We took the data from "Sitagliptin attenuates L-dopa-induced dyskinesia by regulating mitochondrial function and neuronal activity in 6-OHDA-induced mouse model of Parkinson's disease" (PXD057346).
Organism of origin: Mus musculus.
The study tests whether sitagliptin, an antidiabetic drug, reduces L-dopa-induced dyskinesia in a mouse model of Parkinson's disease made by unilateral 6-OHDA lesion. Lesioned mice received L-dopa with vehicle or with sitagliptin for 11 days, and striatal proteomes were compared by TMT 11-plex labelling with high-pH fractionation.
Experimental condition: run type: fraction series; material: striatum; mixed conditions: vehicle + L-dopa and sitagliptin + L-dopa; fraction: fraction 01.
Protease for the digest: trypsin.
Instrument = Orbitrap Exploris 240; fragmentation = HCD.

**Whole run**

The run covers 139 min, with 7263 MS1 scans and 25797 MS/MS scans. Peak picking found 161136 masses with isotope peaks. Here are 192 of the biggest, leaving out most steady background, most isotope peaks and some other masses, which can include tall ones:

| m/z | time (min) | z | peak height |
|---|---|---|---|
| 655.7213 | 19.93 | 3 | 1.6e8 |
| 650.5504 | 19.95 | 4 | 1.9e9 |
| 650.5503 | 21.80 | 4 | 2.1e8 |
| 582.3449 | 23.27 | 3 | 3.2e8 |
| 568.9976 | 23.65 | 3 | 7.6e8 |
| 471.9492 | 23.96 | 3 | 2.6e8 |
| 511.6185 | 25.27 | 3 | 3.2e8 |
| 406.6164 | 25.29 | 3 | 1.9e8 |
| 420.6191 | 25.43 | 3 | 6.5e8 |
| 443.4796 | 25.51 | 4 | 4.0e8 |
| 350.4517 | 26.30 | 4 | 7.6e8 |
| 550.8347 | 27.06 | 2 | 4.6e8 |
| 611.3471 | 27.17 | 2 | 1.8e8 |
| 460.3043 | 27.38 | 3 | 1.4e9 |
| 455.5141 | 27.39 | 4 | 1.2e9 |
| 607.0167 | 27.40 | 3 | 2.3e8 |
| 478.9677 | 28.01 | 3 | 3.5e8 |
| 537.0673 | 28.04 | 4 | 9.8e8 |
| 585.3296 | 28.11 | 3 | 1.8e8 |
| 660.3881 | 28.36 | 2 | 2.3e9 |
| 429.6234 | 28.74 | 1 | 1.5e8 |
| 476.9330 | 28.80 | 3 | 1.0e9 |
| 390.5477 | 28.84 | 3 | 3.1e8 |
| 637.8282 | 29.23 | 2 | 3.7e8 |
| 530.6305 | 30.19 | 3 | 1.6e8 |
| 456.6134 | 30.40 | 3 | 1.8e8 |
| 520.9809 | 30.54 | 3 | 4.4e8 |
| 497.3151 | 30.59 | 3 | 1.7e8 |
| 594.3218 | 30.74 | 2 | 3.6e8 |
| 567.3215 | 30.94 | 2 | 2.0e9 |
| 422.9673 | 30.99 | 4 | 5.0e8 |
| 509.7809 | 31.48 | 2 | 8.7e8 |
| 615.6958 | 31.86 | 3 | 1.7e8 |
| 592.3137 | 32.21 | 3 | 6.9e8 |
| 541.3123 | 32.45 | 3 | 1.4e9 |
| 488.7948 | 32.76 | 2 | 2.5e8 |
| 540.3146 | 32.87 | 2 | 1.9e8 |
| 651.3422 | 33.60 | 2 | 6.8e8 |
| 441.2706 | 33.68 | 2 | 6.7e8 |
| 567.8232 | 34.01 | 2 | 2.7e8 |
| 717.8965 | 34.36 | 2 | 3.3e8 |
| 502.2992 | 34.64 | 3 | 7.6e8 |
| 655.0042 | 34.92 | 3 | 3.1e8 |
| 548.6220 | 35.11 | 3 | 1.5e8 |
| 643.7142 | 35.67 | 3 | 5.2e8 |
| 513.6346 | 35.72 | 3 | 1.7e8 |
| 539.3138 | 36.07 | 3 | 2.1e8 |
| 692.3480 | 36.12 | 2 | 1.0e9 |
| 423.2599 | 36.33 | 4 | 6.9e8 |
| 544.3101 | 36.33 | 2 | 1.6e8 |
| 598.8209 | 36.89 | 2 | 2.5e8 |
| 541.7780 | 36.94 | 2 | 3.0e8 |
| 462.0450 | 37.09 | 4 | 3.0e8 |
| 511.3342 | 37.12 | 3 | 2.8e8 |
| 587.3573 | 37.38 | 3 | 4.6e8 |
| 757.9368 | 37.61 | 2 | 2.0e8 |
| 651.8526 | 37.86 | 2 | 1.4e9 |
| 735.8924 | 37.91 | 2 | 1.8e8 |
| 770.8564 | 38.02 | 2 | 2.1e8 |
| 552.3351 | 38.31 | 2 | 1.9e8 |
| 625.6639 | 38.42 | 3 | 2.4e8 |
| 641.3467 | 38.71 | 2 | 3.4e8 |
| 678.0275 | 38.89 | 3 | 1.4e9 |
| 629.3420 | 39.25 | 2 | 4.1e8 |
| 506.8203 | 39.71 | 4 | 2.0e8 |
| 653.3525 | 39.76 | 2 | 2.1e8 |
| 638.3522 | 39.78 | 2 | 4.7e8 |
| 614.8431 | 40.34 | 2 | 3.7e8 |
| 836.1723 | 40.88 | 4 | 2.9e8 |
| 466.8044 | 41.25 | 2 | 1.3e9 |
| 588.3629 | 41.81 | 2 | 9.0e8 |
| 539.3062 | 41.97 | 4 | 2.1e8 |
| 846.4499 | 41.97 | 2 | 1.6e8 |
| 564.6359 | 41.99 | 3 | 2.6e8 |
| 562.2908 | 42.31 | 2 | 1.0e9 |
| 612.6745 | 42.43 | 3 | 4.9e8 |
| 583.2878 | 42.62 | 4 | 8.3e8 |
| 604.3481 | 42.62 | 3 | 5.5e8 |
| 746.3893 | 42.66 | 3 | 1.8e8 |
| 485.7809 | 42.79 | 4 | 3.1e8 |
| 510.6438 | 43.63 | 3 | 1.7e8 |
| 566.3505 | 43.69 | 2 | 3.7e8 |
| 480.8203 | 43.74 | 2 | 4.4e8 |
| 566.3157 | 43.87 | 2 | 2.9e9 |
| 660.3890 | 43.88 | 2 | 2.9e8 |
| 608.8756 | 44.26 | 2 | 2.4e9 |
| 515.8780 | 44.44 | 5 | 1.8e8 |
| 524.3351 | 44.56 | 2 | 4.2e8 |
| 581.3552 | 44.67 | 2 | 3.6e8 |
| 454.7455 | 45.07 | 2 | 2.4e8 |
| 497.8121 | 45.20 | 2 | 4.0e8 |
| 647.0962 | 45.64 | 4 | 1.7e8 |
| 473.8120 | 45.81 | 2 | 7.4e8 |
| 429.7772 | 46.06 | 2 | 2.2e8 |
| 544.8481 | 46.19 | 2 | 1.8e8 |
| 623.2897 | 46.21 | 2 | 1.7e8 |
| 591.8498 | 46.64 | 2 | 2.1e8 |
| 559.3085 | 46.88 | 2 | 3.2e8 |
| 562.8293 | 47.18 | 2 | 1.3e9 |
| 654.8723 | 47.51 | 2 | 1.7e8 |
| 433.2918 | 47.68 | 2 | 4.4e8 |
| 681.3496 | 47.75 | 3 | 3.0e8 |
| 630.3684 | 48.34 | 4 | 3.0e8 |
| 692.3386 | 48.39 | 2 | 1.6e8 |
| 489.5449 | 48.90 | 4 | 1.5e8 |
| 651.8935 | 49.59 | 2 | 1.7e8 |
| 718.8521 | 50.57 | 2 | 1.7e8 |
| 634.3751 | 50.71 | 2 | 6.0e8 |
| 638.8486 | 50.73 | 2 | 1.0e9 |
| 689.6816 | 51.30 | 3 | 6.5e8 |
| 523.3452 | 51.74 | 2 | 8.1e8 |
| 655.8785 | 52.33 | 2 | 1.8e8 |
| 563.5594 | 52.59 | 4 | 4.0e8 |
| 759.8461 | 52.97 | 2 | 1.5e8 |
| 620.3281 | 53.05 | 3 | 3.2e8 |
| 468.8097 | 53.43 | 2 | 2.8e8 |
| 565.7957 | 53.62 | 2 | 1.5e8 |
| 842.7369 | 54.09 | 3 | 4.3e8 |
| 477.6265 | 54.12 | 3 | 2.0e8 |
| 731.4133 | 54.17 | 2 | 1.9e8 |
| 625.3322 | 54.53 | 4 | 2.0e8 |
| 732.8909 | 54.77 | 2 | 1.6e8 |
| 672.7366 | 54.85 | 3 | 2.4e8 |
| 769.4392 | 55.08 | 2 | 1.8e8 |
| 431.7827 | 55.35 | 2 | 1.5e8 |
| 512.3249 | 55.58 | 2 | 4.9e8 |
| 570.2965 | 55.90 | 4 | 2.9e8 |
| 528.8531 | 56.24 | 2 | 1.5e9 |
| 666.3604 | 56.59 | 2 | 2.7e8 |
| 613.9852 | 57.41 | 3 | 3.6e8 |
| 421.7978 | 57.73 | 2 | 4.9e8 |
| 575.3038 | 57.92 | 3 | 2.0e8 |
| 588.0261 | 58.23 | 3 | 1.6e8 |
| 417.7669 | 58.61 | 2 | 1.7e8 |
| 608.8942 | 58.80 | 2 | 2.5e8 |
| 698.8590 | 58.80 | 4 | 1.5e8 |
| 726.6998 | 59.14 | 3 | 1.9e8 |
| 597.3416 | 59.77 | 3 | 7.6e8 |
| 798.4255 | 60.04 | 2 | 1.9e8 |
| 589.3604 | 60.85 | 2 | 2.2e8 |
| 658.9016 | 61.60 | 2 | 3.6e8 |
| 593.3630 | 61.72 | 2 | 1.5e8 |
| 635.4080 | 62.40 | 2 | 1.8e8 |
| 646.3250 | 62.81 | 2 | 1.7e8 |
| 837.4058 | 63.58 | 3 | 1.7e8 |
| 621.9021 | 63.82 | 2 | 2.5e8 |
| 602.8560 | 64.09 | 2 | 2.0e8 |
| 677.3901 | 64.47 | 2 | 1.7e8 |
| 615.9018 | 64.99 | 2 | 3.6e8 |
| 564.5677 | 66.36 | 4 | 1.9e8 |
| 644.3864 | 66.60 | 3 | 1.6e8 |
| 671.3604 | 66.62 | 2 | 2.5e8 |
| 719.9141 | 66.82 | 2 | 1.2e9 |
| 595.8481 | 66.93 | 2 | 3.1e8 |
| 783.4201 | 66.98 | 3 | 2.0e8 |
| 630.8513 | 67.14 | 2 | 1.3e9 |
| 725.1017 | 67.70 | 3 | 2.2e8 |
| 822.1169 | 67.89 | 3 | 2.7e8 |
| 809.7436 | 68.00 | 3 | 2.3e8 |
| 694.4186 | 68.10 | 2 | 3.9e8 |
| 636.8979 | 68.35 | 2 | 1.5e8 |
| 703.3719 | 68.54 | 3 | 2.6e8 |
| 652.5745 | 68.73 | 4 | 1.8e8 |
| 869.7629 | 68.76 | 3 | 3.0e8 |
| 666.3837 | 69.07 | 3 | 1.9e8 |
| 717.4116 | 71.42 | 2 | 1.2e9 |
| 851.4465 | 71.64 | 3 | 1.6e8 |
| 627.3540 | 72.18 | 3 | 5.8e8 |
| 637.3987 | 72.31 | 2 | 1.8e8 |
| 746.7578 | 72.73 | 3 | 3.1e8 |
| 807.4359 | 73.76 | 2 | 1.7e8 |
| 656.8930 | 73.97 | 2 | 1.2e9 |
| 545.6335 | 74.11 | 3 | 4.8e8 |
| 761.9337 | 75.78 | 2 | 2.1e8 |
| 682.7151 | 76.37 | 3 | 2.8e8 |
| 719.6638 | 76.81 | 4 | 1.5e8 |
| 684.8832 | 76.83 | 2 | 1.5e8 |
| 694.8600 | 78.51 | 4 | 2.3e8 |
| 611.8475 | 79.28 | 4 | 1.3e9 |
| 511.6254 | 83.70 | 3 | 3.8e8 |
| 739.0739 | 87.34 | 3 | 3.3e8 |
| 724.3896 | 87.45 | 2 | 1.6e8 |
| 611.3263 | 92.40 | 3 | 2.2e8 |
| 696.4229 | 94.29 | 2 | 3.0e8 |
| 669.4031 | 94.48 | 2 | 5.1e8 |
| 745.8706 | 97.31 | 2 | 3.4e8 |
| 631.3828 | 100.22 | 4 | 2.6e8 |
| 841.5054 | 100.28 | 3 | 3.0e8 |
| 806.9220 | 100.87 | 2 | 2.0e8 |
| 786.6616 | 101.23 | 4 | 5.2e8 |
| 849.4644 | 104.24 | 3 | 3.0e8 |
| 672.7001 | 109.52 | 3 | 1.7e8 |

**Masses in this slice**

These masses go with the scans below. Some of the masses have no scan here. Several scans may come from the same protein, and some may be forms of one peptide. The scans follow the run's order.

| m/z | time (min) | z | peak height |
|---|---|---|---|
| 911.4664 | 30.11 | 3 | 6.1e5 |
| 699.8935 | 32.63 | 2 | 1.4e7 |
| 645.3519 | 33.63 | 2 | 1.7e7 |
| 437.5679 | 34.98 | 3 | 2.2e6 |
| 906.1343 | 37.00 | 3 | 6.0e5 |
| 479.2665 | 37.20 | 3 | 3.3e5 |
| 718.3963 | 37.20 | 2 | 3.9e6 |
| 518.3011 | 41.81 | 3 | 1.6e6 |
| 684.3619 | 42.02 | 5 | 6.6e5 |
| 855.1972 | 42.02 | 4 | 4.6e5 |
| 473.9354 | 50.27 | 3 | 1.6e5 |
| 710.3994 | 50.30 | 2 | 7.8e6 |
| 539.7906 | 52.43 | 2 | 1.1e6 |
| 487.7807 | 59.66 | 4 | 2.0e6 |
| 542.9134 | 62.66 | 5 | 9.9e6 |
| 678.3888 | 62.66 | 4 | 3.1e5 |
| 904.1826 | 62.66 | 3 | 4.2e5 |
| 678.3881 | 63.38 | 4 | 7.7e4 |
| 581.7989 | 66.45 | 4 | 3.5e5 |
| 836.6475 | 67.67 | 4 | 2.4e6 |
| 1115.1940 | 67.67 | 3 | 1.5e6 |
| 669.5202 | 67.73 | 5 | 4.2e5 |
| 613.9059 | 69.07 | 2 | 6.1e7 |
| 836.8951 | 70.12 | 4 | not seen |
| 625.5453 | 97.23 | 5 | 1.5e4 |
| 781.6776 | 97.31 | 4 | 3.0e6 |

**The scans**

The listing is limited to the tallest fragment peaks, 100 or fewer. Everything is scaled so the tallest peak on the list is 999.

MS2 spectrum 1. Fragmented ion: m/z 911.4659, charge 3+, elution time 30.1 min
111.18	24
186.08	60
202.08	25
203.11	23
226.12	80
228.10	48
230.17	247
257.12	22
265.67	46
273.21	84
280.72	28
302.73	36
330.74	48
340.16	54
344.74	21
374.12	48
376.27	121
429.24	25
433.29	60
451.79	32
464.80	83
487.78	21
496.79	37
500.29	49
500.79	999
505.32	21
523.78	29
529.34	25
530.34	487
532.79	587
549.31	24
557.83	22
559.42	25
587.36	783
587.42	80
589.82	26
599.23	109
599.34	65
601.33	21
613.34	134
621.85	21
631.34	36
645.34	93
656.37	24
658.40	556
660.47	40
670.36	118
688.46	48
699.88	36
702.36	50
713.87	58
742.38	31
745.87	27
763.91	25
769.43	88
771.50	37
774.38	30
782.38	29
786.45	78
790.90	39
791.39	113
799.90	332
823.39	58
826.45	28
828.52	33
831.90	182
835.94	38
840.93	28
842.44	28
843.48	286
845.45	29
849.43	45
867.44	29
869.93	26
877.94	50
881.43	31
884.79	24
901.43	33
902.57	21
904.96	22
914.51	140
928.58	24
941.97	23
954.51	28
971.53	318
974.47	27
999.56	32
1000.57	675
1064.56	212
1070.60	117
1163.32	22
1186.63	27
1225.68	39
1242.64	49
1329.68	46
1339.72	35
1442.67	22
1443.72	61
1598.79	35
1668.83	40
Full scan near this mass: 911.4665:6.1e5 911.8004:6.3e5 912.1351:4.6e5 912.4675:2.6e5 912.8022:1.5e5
Suggested sequence: [+229.1629]-K[+229.1629]TM[+15.9949]GGDPQNSGDVGAGQAGPGK[+229.1629] (very high, 99%)
Protein: Capping protein inhibiting regulator of actin like (Cracdl, E9Q3M9)
Fragment matches: y1 = 376.27; y2 = 433.29; y3 = 530.34; y3++ = 265.67; y4 = 587.36; y5 = 658.40; y6 = 786.45; y7 = 843.48; y8 = 914.51; y9 = 971.53; y10 = 1070.60; y12 = 1242.64; y13 = 1329.68; y14 = 1443.72; y16 = 1668.83; b1 = 587.42; b2 = 688.46; b2++ = 344.74; b6 = 1064.56; b6++ = 532.79; b8++ = 645.34; b9++ = 702.36; b10++ = 745.87; b11++ = 774.38; b12++ = 831.90; b13++ = 881.43; y6-NH3 = 769.43; y7-NH3 = 826.45; y9-NH3 = 954.51; b3-CH4SO = 771.50; b4-CH4SO = 828.52; b6-CH4SO = 1000.57; b6-H2O++ = 523.78; b8-CH4SO = 1225.68; b9-CH4SO = 1339.72; b12-CH4SO = 1598.79; b12-NH3++ = 823.39; b14-NH3++ = 901.43; a1 = 559.42; a2 = 660.47; internal GQ = 186.08; internal NS = 202.08; internal PQ = 226.12; internal AGQ = 257.12; internal PQN = 340.16; internal NSGD = 374.12; internal PQNSGD = 599.23; tag ion = 230.17

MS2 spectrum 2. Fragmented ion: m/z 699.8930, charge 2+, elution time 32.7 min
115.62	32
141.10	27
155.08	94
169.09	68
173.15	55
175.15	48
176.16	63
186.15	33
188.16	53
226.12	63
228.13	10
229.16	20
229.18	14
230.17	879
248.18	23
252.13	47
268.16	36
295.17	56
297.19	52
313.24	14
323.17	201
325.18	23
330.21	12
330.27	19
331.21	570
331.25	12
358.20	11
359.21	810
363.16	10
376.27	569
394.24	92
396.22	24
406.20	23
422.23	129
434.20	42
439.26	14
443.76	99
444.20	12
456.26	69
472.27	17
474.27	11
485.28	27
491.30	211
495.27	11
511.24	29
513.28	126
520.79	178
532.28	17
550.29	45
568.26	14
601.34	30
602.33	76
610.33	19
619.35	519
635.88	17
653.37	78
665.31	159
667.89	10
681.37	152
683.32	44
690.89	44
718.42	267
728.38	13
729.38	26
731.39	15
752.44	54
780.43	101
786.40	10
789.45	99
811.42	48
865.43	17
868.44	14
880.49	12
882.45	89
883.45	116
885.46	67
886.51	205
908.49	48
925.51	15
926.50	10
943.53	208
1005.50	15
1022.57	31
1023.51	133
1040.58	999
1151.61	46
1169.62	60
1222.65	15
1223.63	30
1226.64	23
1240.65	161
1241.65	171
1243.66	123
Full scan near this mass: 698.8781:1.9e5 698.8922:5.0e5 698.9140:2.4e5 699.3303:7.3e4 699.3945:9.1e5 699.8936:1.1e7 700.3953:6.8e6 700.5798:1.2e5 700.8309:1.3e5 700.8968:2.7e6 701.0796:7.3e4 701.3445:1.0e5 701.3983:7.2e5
Suggested sequence: [+229.1629]-EPGPAVQDK[+229.1629] (very high, 99%)
Protein: Capping protein inhibiting regulator of actin like (Cracdl, E9Q3M9)
Fragment matches: y1 = 376.27; y2 = 491.30; y3 = 619.35; y4 = 718.42; y5 = 789.45; y6 = 886.51; y6++ = 443.76; y7 = 943.53; y7++ = 472.27; y8 = 1040.58; y8++ = 520.79; b1 = 359.21; b2 = 456.26; b3 = 513.28; b4 = 610.33; b5 = 681.37; b6 = 780.43; b7 = 908.49; b8 = 1023.51; y2-NH3 = 474.27; y3-H2O = 601.34; y3-NH3 = 602.33; y7-H2O = 925.51; y7-NH3 = 926.50; y8-H2O = 1022.57; b3-H2O = 495.27; b8-H2O = 1005.50; a1 = 331.21; a3 = 485.28; a5 = 653.37; a6 = 752.44; a7 = 880.49; parent-H2O++ = 690.89; internal PA-CO = 141.10; internal PG = 155.08; internal PA = 169.09; internal GPA = 226.12; internal VQ = 228.13; internal PGP = 252.13; internal PAV = 268.16; internal PGPA = 323.17; internal GPAV = 325.18; internal PAVQ = 396.22; internal PGPAV = 422.23; internal PAVQD = 511.24; internal PGPAVQ = 550.29; tag ion = 230.17

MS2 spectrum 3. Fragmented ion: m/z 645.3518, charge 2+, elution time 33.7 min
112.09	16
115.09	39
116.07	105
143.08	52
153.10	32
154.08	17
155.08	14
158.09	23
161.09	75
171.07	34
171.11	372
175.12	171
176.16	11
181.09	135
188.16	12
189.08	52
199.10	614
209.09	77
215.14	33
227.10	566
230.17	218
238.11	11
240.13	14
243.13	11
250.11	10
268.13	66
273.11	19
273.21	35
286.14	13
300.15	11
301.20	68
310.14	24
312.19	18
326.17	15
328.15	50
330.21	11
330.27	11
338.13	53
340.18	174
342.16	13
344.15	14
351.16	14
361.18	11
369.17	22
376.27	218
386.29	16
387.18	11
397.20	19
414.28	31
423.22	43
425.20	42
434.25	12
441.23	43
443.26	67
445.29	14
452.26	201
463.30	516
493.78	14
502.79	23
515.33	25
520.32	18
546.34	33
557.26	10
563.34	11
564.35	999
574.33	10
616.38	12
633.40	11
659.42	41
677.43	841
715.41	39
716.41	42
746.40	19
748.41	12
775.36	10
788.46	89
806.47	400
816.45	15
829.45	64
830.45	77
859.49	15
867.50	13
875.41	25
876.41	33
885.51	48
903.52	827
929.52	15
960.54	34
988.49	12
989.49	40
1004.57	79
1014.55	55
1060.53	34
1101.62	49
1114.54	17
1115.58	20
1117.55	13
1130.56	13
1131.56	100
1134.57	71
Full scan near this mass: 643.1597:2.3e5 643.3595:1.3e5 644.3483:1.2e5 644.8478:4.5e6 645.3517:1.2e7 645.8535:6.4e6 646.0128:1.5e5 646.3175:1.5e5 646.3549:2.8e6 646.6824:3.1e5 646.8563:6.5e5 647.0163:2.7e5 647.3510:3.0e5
Suggested sequence: STPTPELTSK[+229.1629] (very high, 99%)
Protein: SH3-containing GRB2-like protein 3-interacting protein 1 (Sgip1, Q8VD37)
Fragment matches: y1 = 376.27; y2 = 463.30; y3 = 564.35; y4 = 677.43; y5 = 806.47; y6 = 903.52; y6++ = 452.26; y7 = 1004.57; y7++ = 502.79; y8 = 1101.62; b2 = 189.08; b3 = 286.14; b4 = 387.18; y2-H2O = 445.29; y3-H2O = 546.34; y4-H2O = 659.42; y5-H2O = 788.46; y6-H2O = 885.51; y6-H2O++ = 443.26; y7-H2O++ = 493.78; b2-H2O = 171.07; b3-H2O = 268.13; b4-H2O = 369.17; a2 = 161.09; internal TP-CO = 171.11; internal TP-H2O = 181.09; internal TP = 199.10; internal PE-H2O = 209.09; internal LT = 215.14; internal PE = 227.10; internal EL = 243.13; internal TPT = 300.15; internal TPE-H2O = 310.14; internal TPE = 328.15; internal PEL = 340.18; internal TPTP = 397.20; internal PTPE = 425.20; internal TPEL = 441.23; tag ion = 230.17

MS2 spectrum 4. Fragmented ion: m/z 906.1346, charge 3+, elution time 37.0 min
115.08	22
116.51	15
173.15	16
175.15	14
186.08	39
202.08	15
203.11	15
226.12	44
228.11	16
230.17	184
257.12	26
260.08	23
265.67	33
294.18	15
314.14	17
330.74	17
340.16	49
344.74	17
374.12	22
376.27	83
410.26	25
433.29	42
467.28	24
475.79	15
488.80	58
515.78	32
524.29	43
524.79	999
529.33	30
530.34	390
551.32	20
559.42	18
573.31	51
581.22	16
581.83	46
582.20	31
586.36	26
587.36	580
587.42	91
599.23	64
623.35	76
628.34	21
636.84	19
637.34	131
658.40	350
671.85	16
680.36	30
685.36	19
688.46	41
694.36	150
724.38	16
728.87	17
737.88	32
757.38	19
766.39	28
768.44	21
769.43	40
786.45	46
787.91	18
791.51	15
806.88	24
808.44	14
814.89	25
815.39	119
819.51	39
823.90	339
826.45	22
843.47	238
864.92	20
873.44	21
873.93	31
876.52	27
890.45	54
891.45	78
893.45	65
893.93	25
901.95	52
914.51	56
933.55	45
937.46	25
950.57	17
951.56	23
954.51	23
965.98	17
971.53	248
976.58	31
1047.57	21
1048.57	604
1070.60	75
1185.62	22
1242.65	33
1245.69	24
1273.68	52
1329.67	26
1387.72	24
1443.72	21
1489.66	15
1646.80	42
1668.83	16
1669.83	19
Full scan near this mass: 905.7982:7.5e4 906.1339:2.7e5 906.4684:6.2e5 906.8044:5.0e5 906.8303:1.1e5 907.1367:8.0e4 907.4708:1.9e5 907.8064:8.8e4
Compared with scan 1, this peptide measures about 15.99 Da lighter. Recurring here: scan 1's y7, y8, y9, y10, y12, y13, y14 and y16. Shifted by that mass, divided by the ion's charge: that scan's b6 to 1048.57, b6++ to 524.79, b8++ to 637.34, b9++ to 694.36, b10++ to 737.88.
Suggested sequence: [+229.1629]-K[+229.1629]TMGGDPQNSGDVGAGQAGPGK[+229.1629] (very high, 99%)
Protein: Capping protein inhibiting regulator of actin like (Cracdl, E9Q3M9)
Fragment matches: y1 = 376.27; y2 = 433.29; y3 = 530.34; y3++ = 265.67; y4 = 587.36; y4++ = 294.18; y5 = 658.40; y6 = 786.45; y7 = 843.47; y8 = 914.51; y9 = 971.53; y10 = 1070.60; y11 = 1185.62; y12 = 1242.65; y13 = 1329.67; y14 = 1443.72; y16 = 1668.83; b1 = 587.42; b2 = 688.46; b2++ = 344.74; b3 = 819.51; b3++ = 410.26; b4 = 876.52; b5 = 933.55; b5++ = 467.28; b6 = 1048.57; b6++ = 524.79; b7++ = 573.31; b8 = 1273.68; b8++ = 637.34; b9 = 1387.72; b9++ = 694.36; b10++ = 737.88; b11++ = 766.39; b12 = 1646.80; b12++ = 823.90; b13++ = 873.44; b14++ = 901.95; b15++ = 937.46; b16++ = 965.98; y6-NH3 = 769.43; y7-NH3 = 826.45; y9-NH3 = 954.51; b6-H2O++ = 515.78; b8-H2O++ = 628.34; b9-H2O++ = 685.36; b10-H2O++ = 728.87; b11-H2O++ = 757.38; b12-H2O++ = 814.89; b12-NH3++ = 815.39; b13-NH3++ = 864.92; a1 = 559.42; a3 = 791.51; a8 = 1245.69; internal GQ = 186.08; internal NS = 202.08; internal PQ = 226.12; internal AGQ = 257.12; internal SGD = 260.08; internal GAGQ = 314.14; internal PQN = 340.16; internal NSGD = 374.12; internal PQNSGD = 599.23; tag ion = 230.17; b13++ isotope = 873.93; y16 isotope = 1669.83

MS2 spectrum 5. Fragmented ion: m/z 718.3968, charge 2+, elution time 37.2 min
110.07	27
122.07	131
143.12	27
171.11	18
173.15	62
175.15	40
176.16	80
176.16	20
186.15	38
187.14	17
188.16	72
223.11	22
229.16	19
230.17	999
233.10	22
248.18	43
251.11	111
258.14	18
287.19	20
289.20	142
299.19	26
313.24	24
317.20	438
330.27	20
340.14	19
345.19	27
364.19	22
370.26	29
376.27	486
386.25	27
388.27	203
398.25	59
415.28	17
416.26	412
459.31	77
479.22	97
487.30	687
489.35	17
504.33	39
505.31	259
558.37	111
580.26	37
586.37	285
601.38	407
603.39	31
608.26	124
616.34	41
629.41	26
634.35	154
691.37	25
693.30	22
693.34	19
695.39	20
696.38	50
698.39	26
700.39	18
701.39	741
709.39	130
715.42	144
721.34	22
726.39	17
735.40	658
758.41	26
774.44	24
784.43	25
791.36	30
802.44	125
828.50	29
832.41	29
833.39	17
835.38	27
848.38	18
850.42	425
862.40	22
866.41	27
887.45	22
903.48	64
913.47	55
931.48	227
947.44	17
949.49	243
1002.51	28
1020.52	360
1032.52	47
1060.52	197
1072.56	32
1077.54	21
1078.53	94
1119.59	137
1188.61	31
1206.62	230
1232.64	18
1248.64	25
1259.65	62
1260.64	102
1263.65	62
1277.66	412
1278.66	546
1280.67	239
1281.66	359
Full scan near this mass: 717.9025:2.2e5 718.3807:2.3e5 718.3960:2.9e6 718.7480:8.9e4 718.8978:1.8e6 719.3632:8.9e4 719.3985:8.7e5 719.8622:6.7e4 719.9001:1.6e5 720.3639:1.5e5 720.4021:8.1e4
Suggested sequence: [+229.1629]-SVAVN[+0.9840]TEEK[+229.1629] (very high, 99%)
Protein: SH3-containing GRB2-like protein 3-interacting protein 1 (Sgip1, Q8VD37)
Fragment matches: y1 = 376.27; y2 = 505.31; y3 = 634.35; y4 = 735.40; y5 = 850.42; y6 = 949.49; y7 = 1020.52; y8 = 1119.59; b1 = 317.20; b2 = 416.26; b3 = 487.30; b4 = 586.37; b5 = 701.39; b6 = 802.44; b7 = 931.48; b8 = 1060.52; y3-H2O = 616.34; y5-H2O = 832.41; y5-NH3 = 833.39; y7-H2O = 1002.51; b2-H2O = 398.25; b6-H2O = 784.43; b7-H2O = 913.47; a1 = 289.20; a2 = 388.27; a3 = 459.31; a4 = 558.37; a6 = 774.44; a7 = 903.48; a8 = 1032.52; parent-H2O++ = 709.39; internal VA-CO = 143.12; internal VA = 171.11; tag ion = 230.17

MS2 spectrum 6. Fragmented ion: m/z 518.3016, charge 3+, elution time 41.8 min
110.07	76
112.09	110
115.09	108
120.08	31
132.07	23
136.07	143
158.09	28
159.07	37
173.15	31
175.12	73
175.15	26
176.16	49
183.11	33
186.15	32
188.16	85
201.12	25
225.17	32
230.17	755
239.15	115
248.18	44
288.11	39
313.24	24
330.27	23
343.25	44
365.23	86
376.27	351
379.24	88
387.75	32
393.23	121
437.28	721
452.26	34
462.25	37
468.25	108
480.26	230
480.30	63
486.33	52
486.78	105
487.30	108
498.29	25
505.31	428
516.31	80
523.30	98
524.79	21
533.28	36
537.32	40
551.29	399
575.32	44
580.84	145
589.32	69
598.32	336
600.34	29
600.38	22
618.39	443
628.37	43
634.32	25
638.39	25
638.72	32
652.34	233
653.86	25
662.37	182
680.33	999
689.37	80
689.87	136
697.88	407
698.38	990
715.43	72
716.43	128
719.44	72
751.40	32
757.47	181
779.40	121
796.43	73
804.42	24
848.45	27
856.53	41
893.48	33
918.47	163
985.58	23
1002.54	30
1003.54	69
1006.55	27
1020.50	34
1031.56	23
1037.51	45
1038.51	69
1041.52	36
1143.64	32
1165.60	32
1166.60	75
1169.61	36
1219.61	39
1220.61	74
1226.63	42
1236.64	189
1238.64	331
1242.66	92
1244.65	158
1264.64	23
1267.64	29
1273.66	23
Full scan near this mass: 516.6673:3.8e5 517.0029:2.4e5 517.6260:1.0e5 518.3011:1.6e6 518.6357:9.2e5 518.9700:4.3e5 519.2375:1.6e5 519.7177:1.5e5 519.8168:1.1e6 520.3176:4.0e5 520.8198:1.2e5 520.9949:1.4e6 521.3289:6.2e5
Suggested sequence: [+229.1629]-YSAEVRLEK[+229.1629] (very high, 99%)
Protein: Capping protein inhibiting regulator of actin like (Cracdl, E9Q3M9)
Fragment matches: y1 = 376.27; y2 = 505.31; y3 = 618.39; y4++ = 387.75; y5++ = 437.28; y7++ = 537.32; y8++ = 580.84; b1 = 393.23; b2 = 480.26; b3 = 551.29; b4 = 680.33; b5 = 779.40; b6++ = 468.25; b7++ = 524.79; b8++ = 589.32; y2-H2O = 487.30; y3-H2O = 600.38; y4-NH3 = 757.47; y4-NH3++ = 379.24; y5-NH3 = 856.53; y6-NH3 = 985.58; y8-NH3 = 1143.64; b2-H2O = 462.25; b3-H2O = 533.28; b6-NH3 = 918.47; b7-NH3 = 1031.56; a1 = 365.23; a2 = 452.26; a3 = 523.30; a4 = 652.34; a5 = 751.40; internal SA = 159.07; internal SAE = 288.11; internal EVRL = 498.29; Imm-R-NH3 = 112.09; Imm-Y = 136.07; tag ion = 230.17

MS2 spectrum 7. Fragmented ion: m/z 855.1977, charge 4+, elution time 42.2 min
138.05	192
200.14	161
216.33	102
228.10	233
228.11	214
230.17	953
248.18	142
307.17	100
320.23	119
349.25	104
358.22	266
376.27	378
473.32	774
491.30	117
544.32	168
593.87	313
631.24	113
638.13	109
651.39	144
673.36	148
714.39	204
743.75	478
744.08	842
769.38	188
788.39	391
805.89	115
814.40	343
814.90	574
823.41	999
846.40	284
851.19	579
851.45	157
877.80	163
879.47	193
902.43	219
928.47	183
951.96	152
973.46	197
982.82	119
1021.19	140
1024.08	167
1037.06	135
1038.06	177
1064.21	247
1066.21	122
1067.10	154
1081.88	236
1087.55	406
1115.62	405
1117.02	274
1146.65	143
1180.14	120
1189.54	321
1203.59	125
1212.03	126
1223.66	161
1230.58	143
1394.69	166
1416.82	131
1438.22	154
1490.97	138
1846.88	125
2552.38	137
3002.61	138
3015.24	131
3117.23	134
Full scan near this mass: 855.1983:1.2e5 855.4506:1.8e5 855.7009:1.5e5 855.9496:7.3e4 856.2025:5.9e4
Suggested sequence: [+229.1629]-QSVEDNASEPSGK[+229.1629]DVDDVQEK[+229.1629]PK[+229.1629] (very high, 99%)
Protein: Molybdopterin synthase catalytic subunit (Mocs2, Q9Z223)
Fragment matches: y1 = 376.27; y2 = 473.32; y6++ = 593.87; y7++ = 651.39; y14+++ = 743.75; b1 = 358.22; b3 = 544.32; b4 = 673.36; b5 = 788.39; b6 = 902.43; b7 = 973.46; b9 = 1189.54; b14++ = 951.96; internal PSGK[+229.1629]D = 714.39; tag ion = 230.17; y14+++ isotope = 744.08

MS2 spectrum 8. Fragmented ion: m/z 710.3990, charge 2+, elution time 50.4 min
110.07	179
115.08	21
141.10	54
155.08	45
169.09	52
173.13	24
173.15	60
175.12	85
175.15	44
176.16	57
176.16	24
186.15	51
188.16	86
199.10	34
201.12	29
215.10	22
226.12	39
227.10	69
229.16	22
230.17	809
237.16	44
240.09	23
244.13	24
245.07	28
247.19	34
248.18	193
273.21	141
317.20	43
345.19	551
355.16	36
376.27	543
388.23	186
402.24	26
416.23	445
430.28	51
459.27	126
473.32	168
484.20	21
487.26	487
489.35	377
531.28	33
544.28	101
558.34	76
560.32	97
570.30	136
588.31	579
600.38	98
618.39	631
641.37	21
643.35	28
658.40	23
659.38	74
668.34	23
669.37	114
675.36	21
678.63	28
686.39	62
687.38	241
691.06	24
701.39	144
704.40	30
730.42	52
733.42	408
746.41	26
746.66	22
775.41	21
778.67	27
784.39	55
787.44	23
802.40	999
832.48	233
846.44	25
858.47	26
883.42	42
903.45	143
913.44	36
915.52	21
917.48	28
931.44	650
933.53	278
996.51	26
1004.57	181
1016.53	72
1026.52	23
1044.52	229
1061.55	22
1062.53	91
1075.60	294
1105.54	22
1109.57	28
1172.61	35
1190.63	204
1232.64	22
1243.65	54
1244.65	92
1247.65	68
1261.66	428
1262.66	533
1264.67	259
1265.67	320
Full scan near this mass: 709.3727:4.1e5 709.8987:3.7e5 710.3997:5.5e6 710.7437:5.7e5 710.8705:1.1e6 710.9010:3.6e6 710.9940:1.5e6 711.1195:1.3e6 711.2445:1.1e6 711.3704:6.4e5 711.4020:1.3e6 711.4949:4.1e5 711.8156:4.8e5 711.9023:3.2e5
Suggested sequence: [+229.1629]-N[+0.9840]AATVDELK[+229.1629] (very high, 99%)
Protein: SH3-containing GRB2-like protein 3-interacting protein 1 (Sgip1, Q8VD37)
Fragment matches: y1 = 376.27; y2 = 489.35; y3 = 618.39; y4 = 733.42; y5 = 832.48; y6 = 933.53; y7 = 1004.57; y8 = 1075.60; b1 = 345.19; b2 = 416.23; b3 = 487.26; b4 = 588.31; b5 = 687.38; b6 = 802.40; b7 = 931.44; b8 = 1044.52; y3-H2O = 600.38; y6-H2O = 915.52; b4-H2O = 570.30; b5-H2O = 669.37; b6-H2O = 784.39; b7-H2O = 913.44; b8-H2O = 1026.52; a1 = 317.20; a2 = 388.23; a3 = 459.27; a4 = 560.32; a5 = 659.38; a7 = 903.45; a8 = 1016.53; parent-H2O++ = 701.39; internal TV-CO = 173.13; internal TV = 201.12; internal VD = 215.10; internal AAT-H2O = 226.12; internal AAT = 244.13; internal DE = 245.07; tag ion = 230.17

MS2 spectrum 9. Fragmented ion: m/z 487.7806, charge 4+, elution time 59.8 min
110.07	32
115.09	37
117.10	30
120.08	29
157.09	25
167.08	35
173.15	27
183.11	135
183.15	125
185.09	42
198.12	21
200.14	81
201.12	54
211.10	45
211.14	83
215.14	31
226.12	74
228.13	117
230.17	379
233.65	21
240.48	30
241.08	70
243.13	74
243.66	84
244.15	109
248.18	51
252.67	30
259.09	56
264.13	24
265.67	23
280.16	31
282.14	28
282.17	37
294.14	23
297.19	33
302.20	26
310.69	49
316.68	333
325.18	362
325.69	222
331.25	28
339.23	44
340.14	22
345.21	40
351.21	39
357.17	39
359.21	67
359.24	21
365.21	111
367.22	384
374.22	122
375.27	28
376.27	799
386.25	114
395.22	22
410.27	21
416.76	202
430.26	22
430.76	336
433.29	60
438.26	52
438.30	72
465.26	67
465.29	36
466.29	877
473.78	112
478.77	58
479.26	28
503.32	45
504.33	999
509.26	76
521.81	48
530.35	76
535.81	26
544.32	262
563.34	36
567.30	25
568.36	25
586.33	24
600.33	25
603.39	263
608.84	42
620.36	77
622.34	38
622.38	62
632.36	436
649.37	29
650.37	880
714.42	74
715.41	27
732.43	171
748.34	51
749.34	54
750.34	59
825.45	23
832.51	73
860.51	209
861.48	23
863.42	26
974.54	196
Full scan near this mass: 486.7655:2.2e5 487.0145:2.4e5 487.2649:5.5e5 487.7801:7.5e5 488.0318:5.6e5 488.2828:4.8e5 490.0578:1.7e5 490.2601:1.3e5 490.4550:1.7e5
Suggested sequence: [+229.1629]-HVPSPLNLEEVQK[+229.1629] (very high, 99%)
Protein: SH3-containing GRB2-like protein 3-interacting protein 1 (Sgip1, Q8VD37)
Fragment matches: y1 = 376.27; y2 = 504.33; y2++ = 252.67; y3 = 603.39; y3++ = 302.20; y4 = 732.43; y5 = 861.48; b1 = 367.22; b2 = 466.29; b2++ = 233.65; b3 = 563.34; b3++ = 282.17; b4 = 650.37; b4++ = 325.69; b5++ = 374.22; b6 = 860.51; b6++ = 430.76; b7 = 974.54; b8++ = 544.32; b9++ = 608.84; y1-NH3 = 359.24; y2-NH3++ = 244.15; y4-H2O = 714.42; y4-NH3 = 715.41; b4-H2O = 632.36; b4-H2O++ = 316.68; b5-H2O++ = 365.21; b7-H2O++ = 478.77; b7-NH3++ = 479.26; b8-NH3++ = 535.81; b9-NH3++ = 600.33; a1 = 339.23; a2 = 438.30; a6 = 832.51; internal PS-CO = 157.09; internal PS-H2O = 167.08; internal PL-CO = 183.15; internal PS = 185.09; internal LN-CO = 200.14; internal PL = 211.14; internal LE-CO = 215.14; internal LN = 228.13; internal EE-H2O = 241.08; internal LE = 243.13; internal EE = 259.09; internal PSP-H2O = 264.13; internal PSP = 282.14; internal PLN = 325.18; internal NLE = 357.17; internal PSPL = 395.22; internal PLNL = 438.26; internal PSPLN = 509.26; internal PLNLE = 567.30; Imm-H = 110.07; tag ion = 230.17

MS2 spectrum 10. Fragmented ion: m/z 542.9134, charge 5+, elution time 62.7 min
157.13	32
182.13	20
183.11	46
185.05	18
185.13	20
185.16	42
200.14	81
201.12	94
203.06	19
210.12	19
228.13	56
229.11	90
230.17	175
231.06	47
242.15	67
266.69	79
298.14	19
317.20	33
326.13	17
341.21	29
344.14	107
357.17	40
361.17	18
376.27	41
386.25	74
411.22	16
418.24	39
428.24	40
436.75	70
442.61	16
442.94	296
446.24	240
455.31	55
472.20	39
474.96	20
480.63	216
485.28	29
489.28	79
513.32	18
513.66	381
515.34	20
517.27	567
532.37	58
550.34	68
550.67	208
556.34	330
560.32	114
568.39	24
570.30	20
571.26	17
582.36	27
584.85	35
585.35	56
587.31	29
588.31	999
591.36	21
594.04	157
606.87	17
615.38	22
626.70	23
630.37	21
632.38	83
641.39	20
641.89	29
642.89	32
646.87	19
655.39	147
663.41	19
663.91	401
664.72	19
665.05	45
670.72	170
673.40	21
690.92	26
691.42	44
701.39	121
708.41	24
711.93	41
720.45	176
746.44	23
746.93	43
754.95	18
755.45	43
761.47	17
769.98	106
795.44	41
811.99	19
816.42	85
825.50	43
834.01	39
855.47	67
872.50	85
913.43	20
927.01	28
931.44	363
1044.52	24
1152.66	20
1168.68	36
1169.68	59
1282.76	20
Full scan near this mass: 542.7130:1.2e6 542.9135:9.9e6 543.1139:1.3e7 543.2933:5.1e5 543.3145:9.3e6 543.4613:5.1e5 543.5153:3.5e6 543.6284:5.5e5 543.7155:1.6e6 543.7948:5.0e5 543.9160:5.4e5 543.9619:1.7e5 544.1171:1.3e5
Suggested sequence: [+229.1629]-SEAALDDLQVLPK[+229.1629]PQDRK[+229.1629] (very high, 99%)
Protein: Capping protein inhibiting regulator of actin like (Cracdl, E9Q3M9)
Fragment matches: y1 = 376.27; y2 = 532.37; y2++ = 266.69; y5 = 872.50; y5++ = 436.75; y6++ = 615.38; y7++ = 663.91; y7+++ = 442.94; y8++ = 720.45; y8+++ = 480.63; y9++ = 769.98; y9+++ = 513.66; y10++ = 834.01; y10+++ = 556.34; y11+++ = 594.04; y12+++ = 632.38; y13+++ = 670.72; y14+++ = 708.41; b1 = 317.20; b2 = 446.24; b3 = 517.27; b4 = 588.31; b5 = 701.39; b6 = 816.42; b7 = 931.44; b8 = 1044.52; y2-NH3 = 515.34; y3-NH3 = 630.37; y5-NH3 = 855.47; y5-NH3++ = 428.24; y6-NH3++ = 606.87; y7-NH3++ = 655.39; y8-NH3++ = 711.93; y9-NH3++ = 761.47; y10-NH3++ = 825.50; b4-H2O = 570.30; b7-H2O = 913.43; a2 = 418.24; a3 = 489.28; a4 = 560.32; a5 = 673.40; internal AL-CO = 157.13; internal AL = 185.13; internal QV-CO = 200.14; internal LD-CO = 201.12; internal DD-CO = 203.06; internal QV = 228.13; internal LD = 229.11; internal DD = 231.06; internal LQ = 242.15; internal LQV = 341.21; internal LDD = 344.14; internal DLQ = 357.17; internal PK[+229.1629] = 455.31; internal DDLQ = 472.20; internal LPK[+229.1629] = 568.39; internal PK[+229.1629]PQD = 795.44; tag ion = 230.17

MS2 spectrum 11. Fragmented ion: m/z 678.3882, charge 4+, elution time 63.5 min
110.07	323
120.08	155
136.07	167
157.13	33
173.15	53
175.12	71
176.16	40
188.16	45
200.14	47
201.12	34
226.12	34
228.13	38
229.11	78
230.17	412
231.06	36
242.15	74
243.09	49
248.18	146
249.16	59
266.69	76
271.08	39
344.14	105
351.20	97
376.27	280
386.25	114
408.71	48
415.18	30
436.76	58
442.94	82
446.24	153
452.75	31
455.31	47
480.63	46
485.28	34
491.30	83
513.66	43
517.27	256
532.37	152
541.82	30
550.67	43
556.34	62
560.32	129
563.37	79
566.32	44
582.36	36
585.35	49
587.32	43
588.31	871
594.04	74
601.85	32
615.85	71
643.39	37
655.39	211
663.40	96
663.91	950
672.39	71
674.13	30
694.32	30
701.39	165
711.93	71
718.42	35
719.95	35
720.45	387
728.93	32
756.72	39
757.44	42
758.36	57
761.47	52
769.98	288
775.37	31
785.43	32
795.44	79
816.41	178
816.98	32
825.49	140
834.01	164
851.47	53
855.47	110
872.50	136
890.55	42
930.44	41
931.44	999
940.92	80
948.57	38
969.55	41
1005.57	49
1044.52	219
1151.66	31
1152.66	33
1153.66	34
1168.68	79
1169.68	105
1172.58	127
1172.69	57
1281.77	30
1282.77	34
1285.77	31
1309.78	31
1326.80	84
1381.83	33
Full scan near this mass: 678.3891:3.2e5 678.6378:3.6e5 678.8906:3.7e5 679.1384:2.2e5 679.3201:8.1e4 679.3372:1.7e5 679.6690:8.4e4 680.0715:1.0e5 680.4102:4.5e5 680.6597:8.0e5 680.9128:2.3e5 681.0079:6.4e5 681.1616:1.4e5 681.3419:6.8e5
Same neutral mass as scan 10, at another charge. Recurring here: scan 10's y7+++, y8++, y8+++, y9++, y9+++, y10++, y10+++ and y11+++.
Suggested sequence: [+229.1629]-SEAALDDLQVLPK[+229.1629]PQDRK[+229.1629] (very high, 99%)
Protein: Capping protein inhibiting regulator of actin like (Cracdl, E9Q3M9)
Fragment matches: y1 = 376.27; y2 = 532.37; y2++ = 266.69; y5 = 872.50; y5++ = 436.76; y7 = 1326.80; y7++ = 663.91; y7+++ = 442.94; y8++ = 720.45; y8+++ = 480.63; y9++ = 769.98; y9+++ = 513.66; y10++ = 834.01; y10+++ = 556.34; y11++ = 890.55; y11+++ = 594.04; y13++ = 1005.57; b2 = 446.24; b3 = 517.27; b4 = 588.31; b5 = 701.39; b6 = 816.41; b7 = 931.44; b8 = 1044.52; b9 = 1172.58; y4-H2O = 757.44; y5-NH3 = 855.47; y7-NH3 = 1309.78; y7-NH3++ = 655.39; y8-NH3++ = 711.93; y9-NH3++ = 761.47; y10-NH3++ = 825.49; a4 = 560.32; parent-NH3++++ = 674.13; internal QV-CO = 200.14; internal LD-CO = 201.12; internal PQ = 226.12; internal QV = 228.13; internal LD = 229.11; internal DD = 231.06; internal LQ = 242.15; internal LDD = 344.14; internal ALDD = 415.18; internal PK[+229.1629] = 455.31; internal PK[+229.1629]PQD = 795.44; tag ion = 230.17

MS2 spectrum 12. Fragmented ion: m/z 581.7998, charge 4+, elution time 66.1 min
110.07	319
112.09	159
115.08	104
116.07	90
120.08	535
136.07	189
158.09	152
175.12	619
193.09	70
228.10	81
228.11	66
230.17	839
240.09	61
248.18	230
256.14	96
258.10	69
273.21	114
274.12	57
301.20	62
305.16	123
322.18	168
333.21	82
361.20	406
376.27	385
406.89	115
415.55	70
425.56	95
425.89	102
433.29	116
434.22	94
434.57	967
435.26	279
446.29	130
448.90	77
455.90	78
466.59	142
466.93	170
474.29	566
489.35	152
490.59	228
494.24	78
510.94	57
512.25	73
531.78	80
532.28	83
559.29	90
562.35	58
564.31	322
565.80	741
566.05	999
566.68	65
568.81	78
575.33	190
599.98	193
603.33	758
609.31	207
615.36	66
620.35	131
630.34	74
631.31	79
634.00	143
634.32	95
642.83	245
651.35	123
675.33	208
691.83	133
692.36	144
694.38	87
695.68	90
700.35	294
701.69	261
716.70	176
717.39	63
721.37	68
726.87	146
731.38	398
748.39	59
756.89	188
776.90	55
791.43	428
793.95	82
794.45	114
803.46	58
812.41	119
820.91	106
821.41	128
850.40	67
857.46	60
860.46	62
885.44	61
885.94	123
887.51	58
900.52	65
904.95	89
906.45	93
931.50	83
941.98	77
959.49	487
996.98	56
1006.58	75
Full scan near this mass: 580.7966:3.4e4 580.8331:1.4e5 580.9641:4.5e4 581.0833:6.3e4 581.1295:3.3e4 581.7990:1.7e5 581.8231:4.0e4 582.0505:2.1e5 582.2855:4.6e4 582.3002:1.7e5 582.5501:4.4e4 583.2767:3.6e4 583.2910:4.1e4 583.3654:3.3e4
Suggested sequence: [+229.1629]-MLEQLDM[+15.9949]RRDVQEIFR (very high, 99%)
Protein: Spliceosome RNA helicase Ddx39b (Ddx39b, Q9Z1N5) (or a close relative)
Fragment matches: y1 = 175.12; y2 = 322.18; y3 = 435.26; y4 = 564.31; y5 = 692.36; y6 = 791.43; y7 = 906.45; y8++ = 531.78; y9+++ = 406.89; y10+++ = 455.90; y11+++ = 494.24; b1 = 361.20; b2 = 474.29; b3 = 603.33; b4 = 731.38; b6 = 959.49; y1-NH3 = 158.09; y2-NH3 = 305.16; y5-NH3 = 675.33; a1 = 333.21; a2 = 446.29; a3 = 575.33; a6 = 931.50; parent-CH4SO++++ = 565.80; Imm-R-NH3 = 112.09; Imm-F = 120.08; tag ion = 230.17; y8++ isotope = 532.28; parent-CH4SO++++ isotope = 566.05

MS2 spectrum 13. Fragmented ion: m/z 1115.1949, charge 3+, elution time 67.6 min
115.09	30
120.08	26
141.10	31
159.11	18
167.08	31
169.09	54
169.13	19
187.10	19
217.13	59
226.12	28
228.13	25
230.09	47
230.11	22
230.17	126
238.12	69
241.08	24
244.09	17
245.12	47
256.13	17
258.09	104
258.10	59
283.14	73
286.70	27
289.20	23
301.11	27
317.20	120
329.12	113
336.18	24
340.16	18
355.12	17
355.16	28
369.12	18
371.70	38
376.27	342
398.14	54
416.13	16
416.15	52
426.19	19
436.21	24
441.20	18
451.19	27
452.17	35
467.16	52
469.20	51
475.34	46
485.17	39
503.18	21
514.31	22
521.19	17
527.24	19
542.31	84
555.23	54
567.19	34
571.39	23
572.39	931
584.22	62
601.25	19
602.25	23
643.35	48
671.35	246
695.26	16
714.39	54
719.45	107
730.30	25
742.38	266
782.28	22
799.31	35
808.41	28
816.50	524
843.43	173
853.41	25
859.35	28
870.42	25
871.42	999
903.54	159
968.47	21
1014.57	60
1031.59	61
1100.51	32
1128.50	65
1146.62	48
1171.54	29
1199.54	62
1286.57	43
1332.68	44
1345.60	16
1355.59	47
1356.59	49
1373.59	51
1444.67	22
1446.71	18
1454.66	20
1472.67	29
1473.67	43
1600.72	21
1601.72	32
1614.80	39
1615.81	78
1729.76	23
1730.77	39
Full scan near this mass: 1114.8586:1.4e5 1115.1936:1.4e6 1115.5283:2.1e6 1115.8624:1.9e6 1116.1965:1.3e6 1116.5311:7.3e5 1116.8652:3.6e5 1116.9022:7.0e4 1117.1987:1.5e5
Suggested sequence: [+229.1629]-SPQEAEPC[+57.0215]ASSVQEPANGEDQSPFPVK[+229.1629] (very high, 99%)
Protein: Capping protein inhibiting regulator of actin like (Cracdl, E9Q3M9)
Fragment matches: y1 = 376.27; y2 = 475.34; y3 = 572.39; y3++ = 286.70; y4 = 719.45; y5 = 816.50; y6 = 903.54; y7 = 1031.59; y8 = 1146.62; y10 = 1332.68; y11 = 1446.71; y13 = 1614.80; b1 = 317.20; b3 = 542.31; b4 = 671.35; b5 = 742.38; b6 = 871.42; b7 = 968.47; b8 = 1128.50; b9 = 1199.54; b10 = 1286.57; b11 = 1373.59; b12 = 1472.67; b13 = 1600.72; b14 = 1729.76; y7-NH3 = 1014.57; b6-H2O = 853.41; b11-H2O = 1355.59; b12-H2O = 1454.66; a1 = 289.20; a3 = 514.31; a4 = 643.35; a5 = 714.39; a6 = 843.43; a8 = 1100.51; a9 = 1171.54; a11 = 1345.60; a12 = 1444.67; internal PA-CO = 141.10; internal SV-CO = 159.11; internal PA = 169.09; internal SV = 187.10; internal PF-CO = 217.13; internal PQ = 226.12; internal VQ = 228.13; internal PC[+57.0215]-CO = 230.09; internal QE-CO = 230.11; internal DQ = 244.09; internal PF = 245.12; internal PC[+57.0215] = 258.09; internal QE = 258.10; internal PAN = 283.14; internal NGE = 301.11; internal PC[+57.0215]A = 329.12; internal PANG = 340.16; internal PQE = 355.16; internal NGED = 416.13; internal PC[+57.0215]AS = 416.15; internal PQEA = 426.19; internal PANGE = 469.20; internal PC[+57.0215]ASS = 503.18; internal PQEAE = 555.23; internal PANGED = 584.22; internal PC[+57.0215]ASSV = 602.25; Imm-F = 120.08; tag ion = 230.17; b11-H2O isotope = 1356.59; b12 isotope = 1473.67; b13 isotope = 1601.72; b14 isotope = 1730.77

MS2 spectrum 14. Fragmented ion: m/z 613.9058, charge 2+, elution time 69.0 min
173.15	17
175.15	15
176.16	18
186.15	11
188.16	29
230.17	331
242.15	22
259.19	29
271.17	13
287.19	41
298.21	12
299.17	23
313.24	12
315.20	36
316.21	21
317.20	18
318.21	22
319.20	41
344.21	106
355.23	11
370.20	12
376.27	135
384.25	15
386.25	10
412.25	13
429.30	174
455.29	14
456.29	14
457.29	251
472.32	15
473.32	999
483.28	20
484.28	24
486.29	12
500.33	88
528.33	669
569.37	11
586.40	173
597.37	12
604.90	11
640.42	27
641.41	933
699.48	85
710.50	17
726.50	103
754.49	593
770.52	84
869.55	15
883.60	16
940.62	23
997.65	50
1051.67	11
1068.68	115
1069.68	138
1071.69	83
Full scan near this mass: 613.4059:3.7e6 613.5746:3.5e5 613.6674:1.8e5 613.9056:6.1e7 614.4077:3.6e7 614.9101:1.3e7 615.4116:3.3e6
Suggested sequence: [+229.1629]-GGLALLPK[+229.1629] (very high, 99%)
Protein: Capping protein inhibiting regulator of actin like (Cracdl, E9Q3M9)
Fragment matches: y1 = 376.27; y2 = 473.32; y3 = 586.40; y4 = 699.48; y5 = 770.52; y6 = 883.60; y7 = 940.62; b1 = 287.19; b2 = 344.21; b3 = 457.29; b4 = 528.33; b5 = 641.41; b6 = 754.49; y2-NH3 = 456.29; y3-NH3 = 569.37; a1 = 259.19; a2 = 316.21; a3 = 429.30; a4 = 500.33; a6 = 726.50; parent-H2O++ = 604.90; internal GLA = 242.15; internal LAL = 298.21; internal GLAL = 355.23; tag ion = 230.17

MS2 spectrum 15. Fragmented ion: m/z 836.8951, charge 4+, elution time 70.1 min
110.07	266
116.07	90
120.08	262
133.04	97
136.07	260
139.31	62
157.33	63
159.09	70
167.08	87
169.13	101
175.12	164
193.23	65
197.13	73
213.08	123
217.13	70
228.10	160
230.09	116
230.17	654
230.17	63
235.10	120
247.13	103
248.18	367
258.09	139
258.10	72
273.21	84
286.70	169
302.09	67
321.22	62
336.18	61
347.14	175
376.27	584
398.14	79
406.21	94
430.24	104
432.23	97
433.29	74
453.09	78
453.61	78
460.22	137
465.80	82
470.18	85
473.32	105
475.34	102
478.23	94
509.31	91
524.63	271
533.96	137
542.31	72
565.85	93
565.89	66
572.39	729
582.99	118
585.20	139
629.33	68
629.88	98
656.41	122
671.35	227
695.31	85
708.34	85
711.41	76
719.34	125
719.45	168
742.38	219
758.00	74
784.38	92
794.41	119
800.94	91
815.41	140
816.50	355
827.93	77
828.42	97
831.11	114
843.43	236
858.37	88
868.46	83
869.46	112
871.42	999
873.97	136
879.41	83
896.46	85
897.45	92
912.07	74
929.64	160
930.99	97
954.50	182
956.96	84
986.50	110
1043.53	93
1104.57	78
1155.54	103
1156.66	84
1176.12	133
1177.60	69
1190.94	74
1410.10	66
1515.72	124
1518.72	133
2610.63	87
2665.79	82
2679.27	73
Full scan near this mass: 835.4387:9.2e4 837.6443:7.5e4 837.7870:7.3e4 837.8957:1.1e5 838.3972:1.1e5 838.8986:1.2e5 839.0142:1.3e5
Against scan 13, the neutral mass is about 0.99 Da heavier. The peaks in common include scan 13's b5, b6, y1, y2, y3, y3++, y4 and y5.
Suggested sequence: [+229.1629]-SPQEAEPC[+57.0215]ASSVQEPAN[+0.9840]GEDQSPFPVK[+229.1629] (moderate, 80%); none of these (very low, 20%)
Protein: Capping protein inhibiting regulator of actin like (Cracdl, E9Q3M9), if the peptide is right
Fragment matches: y1 = 376.27; y2 = 475.34; y3 = 572.39; y3++ = 286.70; y4 = 719.45; y5 = 816.50; b3 = 542.31; b4 = 671.35; b5 = 742.38; b6 = 871.42; y9-H2O++ = 629.33; a6 = 843.43; internal N[+0.9840]GE = 302.09; internal PAN[+0.9840]GE = 470.18; internal PAN[+0.9840]GED = 585.20; Imm-F = 120.08; Imm-C(cam) = 133.04; tag ion = 230.17

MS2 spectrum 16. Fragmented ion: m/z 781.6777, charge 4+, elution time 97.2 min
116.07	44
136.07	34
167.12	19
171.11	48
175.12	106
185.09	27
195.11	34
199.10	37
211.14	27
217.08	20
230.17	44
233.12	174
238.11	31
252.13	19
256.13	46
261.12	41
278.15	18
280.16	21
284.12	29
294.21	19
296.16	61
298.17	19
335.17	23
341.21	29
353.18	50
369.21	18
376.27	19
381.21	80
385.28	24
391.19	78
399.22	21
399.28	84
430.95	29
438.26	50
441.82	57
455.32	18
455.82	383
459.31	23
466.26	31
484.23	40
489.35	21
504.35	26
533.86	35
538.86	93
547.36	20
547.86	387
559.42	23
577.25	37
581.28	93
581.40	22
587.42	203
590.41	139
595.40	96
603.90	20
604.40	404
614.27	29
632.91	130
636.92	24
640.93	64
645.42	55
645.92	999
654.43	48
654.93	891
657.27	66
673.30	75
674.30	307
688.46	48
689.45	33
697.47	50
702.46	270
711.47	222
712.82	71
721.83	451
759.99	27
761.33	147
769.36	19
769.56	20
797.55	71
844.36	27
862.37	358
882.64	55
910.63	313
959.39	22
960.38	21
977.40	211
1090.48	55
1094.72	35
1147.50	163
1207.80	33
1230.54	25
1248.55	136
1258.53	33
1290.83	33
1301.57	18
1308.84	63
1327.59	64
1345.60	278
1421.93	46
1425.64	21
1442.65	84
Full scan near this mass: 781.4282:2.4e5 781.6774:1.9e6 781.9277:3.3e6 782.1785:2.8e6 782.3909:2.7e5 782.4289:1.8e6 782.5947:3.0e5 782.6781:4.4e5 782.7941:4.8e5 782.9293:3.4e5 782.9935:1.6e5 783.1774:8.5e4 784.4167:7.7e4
Suggested sequence: [+229.1629]-K[+229.1629]PLLPSLTLPYPPTGLDTSPGESER (very high, 99%)
Protein: Capping protein inhibiting regulator of actin like (Cracdl, E9Q3M9)
Fragment matches: y1 = 175.12; y3 = 391.19; y5 = 577.25; y6 = 674.30; y7 = 761.33; y8 = 862.37; y9 = 977.40; y10 = 1090.48; y11 = 1147.50; y12 = 1248.55; y13 = 1345.60; y13++ = 673.30; y14 = 1442.65; y14++ = 721.83; b1 = 587.42; b1++ = 294.21; b3 = 797.55; b3++ = 399.28; b4 = 910.63; b4++ = 455.82; b5++ = 504.35; b6 = 1094.72; b6++ = 547.86; b7 = 1207.80; b7++ = 604.40; b8 = 1308.84; b8++ = 654.93; b9 = 1421.93; b9++ = 711.47; b10++ = 759.99; y6-NH3 = 657.27; y8-H2O = 844.36; y9-H2O = 959.39; y9-NH3 = 960.38; y12-H2O = 1230.54; y13-H2O = 1327.59; y14-H2O++ = 712.82; b6-H2O++ = 538.86; b7-H2O++ = 595.40; b8-H2O = 1290.83; b8-H2O++ = 645.92; b9-H2O++ = 702.46; a1 = 559.42; a3 = 769.56; a4 = 882.64; internal PP-CO = 167.12; internal GL = 171.11; internal PS = 185.09; internal PP = 195.11; internal PT = 199.10; internal PL = 211.14; internal DT = 217.08; internal PY-CO = 233.12; internal PTG-H2O = 238.11; internal PTG = 256.13; internal PY = 261.12; internal PPT-H2O = 278.15; internal LPS-H2O = 280.16; internal PGE = 284.12; internal PPT = 296.16; internal LPS = 298.17; internal PPTG = 353.18; internal PTGL = 369.21; internal PSLT = 399.22; internal PPTGL = 466.26; internal PTGLD = 484.23; internal PPTGLD = 581.28; Imm-Y = 136.07; tag ion = 230.17

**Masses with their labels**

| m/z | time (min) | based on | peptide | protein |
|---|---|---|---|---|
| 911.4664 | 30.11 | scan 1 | [+229.1629]-K[+229.1629]TM[+15.9949]GGDPQNSGDVGAGQAGPGK[+229.1629] | Cracdl |
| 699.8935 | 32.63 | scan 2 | [+229.1629]-EPGPAVQDK[+229.1629] | Cracdl |
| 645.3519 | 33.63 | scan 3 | STPTPELTSK[+229.1629] | Sgip1 |
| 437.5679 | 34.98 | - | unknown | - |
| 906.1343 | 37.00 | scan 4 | [+229.1629]-K[+229.1629]TMGGDPQNSGDVGAGQAGPGK[+229.1629] | Cracdl |
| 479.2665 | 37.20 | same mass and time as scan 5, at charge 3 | [+229.1629]-SVAVN[+0.9840]TEEK[+229.1629] | Sgip1 |
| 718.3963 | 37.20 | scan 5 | [+229.1629]-SVAVN[+0.9840]TEEK[+229.1629] | Sgip1 |
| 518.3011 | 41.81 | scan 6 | [+229.1629]-YSAEVRLEK[+229.1629] | Cracdl |
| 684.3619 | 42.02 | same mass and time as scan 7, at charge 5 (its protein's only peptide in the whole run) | [+229.1629]-QSVEDNASEPSGK[+229.1629]DVDDVQEK[+229.1629]PK[+229.1629] | Mocs2 (rests on one peptide) |
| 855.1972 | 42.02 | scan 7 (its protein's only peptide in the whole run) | [+229.1629]-QSVEDNASEPSGK[+229.1629]DVDDVQEK[+229.1629]PK[+229.1629] | Mocs2 (rests on one peptide) |
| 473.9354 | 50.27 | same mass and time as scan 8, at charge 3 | [+229.1629]-N[+0.9840]AATVDELK[+229.1629] | Sgip1 |
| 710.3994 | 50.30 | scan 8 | [+229.1629]-N[+0.9840]AATVDELK[+229.1629] | Sgip1 |
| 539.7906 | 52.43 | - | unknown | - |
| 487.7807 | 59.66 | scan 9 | [+229.1629]-HVPSPLNLEEVQK[+229.1629] | Sgip1 |
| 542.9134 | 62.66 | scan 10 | [+229.1629]-SEAALDDLQVLPK[+229.1629]PQDRK[+229.1629] | Cracdl |
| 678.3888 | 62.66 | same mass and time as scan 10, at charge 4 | [+229.1629]-SEAALDDLQVLPK[+229.1629]PQDRK[+229.1629] | Cracdl |
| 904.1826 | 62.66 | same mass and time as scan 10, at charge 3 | [+229.1629]-SEAALDDLQVLPK[+229.1629]PQDRK[+229.1629] | Cracdl |
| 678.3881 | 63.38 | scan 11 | [+229.1629]-SEAALDDLQVLPK[+229.1629]PQDRK[+229.1629] | Cracdl |
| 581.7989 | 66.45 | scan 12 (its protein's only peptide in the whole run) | [+229.1629]-MLEQLDM[+15.9949]RRDVQEIFR | Ddx39b (or a close relative) (rests on one peptide) |
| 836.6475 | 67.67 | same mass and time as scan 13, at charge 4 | [+229.1629]-SPQEAEPC[+57.0215]ASSVQEPANGEDQSPFPVK[+229.1629] | Cracdl |
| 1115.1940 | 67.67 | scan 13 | [+229.1629]-SPQEAEPC[+57.0215]ASSVQEPANGEDQSPFPVK[+229.1629] | Cracdl |
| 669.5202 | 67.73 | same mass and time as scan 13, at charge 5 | [+229.1629]-SPQEAEPC[+57.0215]ASSVQEPANGEDQSPFPVK[+229.1629] | Cracdl |
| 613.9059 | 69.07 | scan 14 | [+229.1629]-GGLALLPK[+229.1629] | Cracdl |
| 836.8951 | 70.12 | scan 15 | [+229.1629]-SPQEAEPC[+57.0215]ASSVQEPAN[+0.9840]GEDQSPFPVK[+229.1629] (uncertain) | Cracdl, if the peptide is right |
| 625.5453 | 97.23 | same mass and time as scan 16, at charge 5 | [+229.1629]-K[+229.1629]PLLPSLTLPYPPTGLDTSPGESER | Cracdl |
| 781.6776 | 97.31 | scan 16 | [+229.1629]-K[+229.1629]PLLPSLTLPYPPTGLDTSPGESER | Cracdl |

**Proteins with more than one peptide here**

- Scans 1, 2, 4, 6, 10, 11, 13, 14 and 16: 7 peptides of Capping protein inhibiting regulator of actin like (Cracdl, E9Q3M9). These scans cover residues 738-746, 828-893, 917-933 and 974-998 of its 1175 residues. Scan 15 may belong here too.
- Scans 3, 5, 8 and 9: 4 peptides of SH3-containing GRB2-like protein 3-interacting protein 1 (Sgip1, Q8VD37). These scans cover residues 132-140, 179-188, 303-311 and 368-380 of its 806 residues.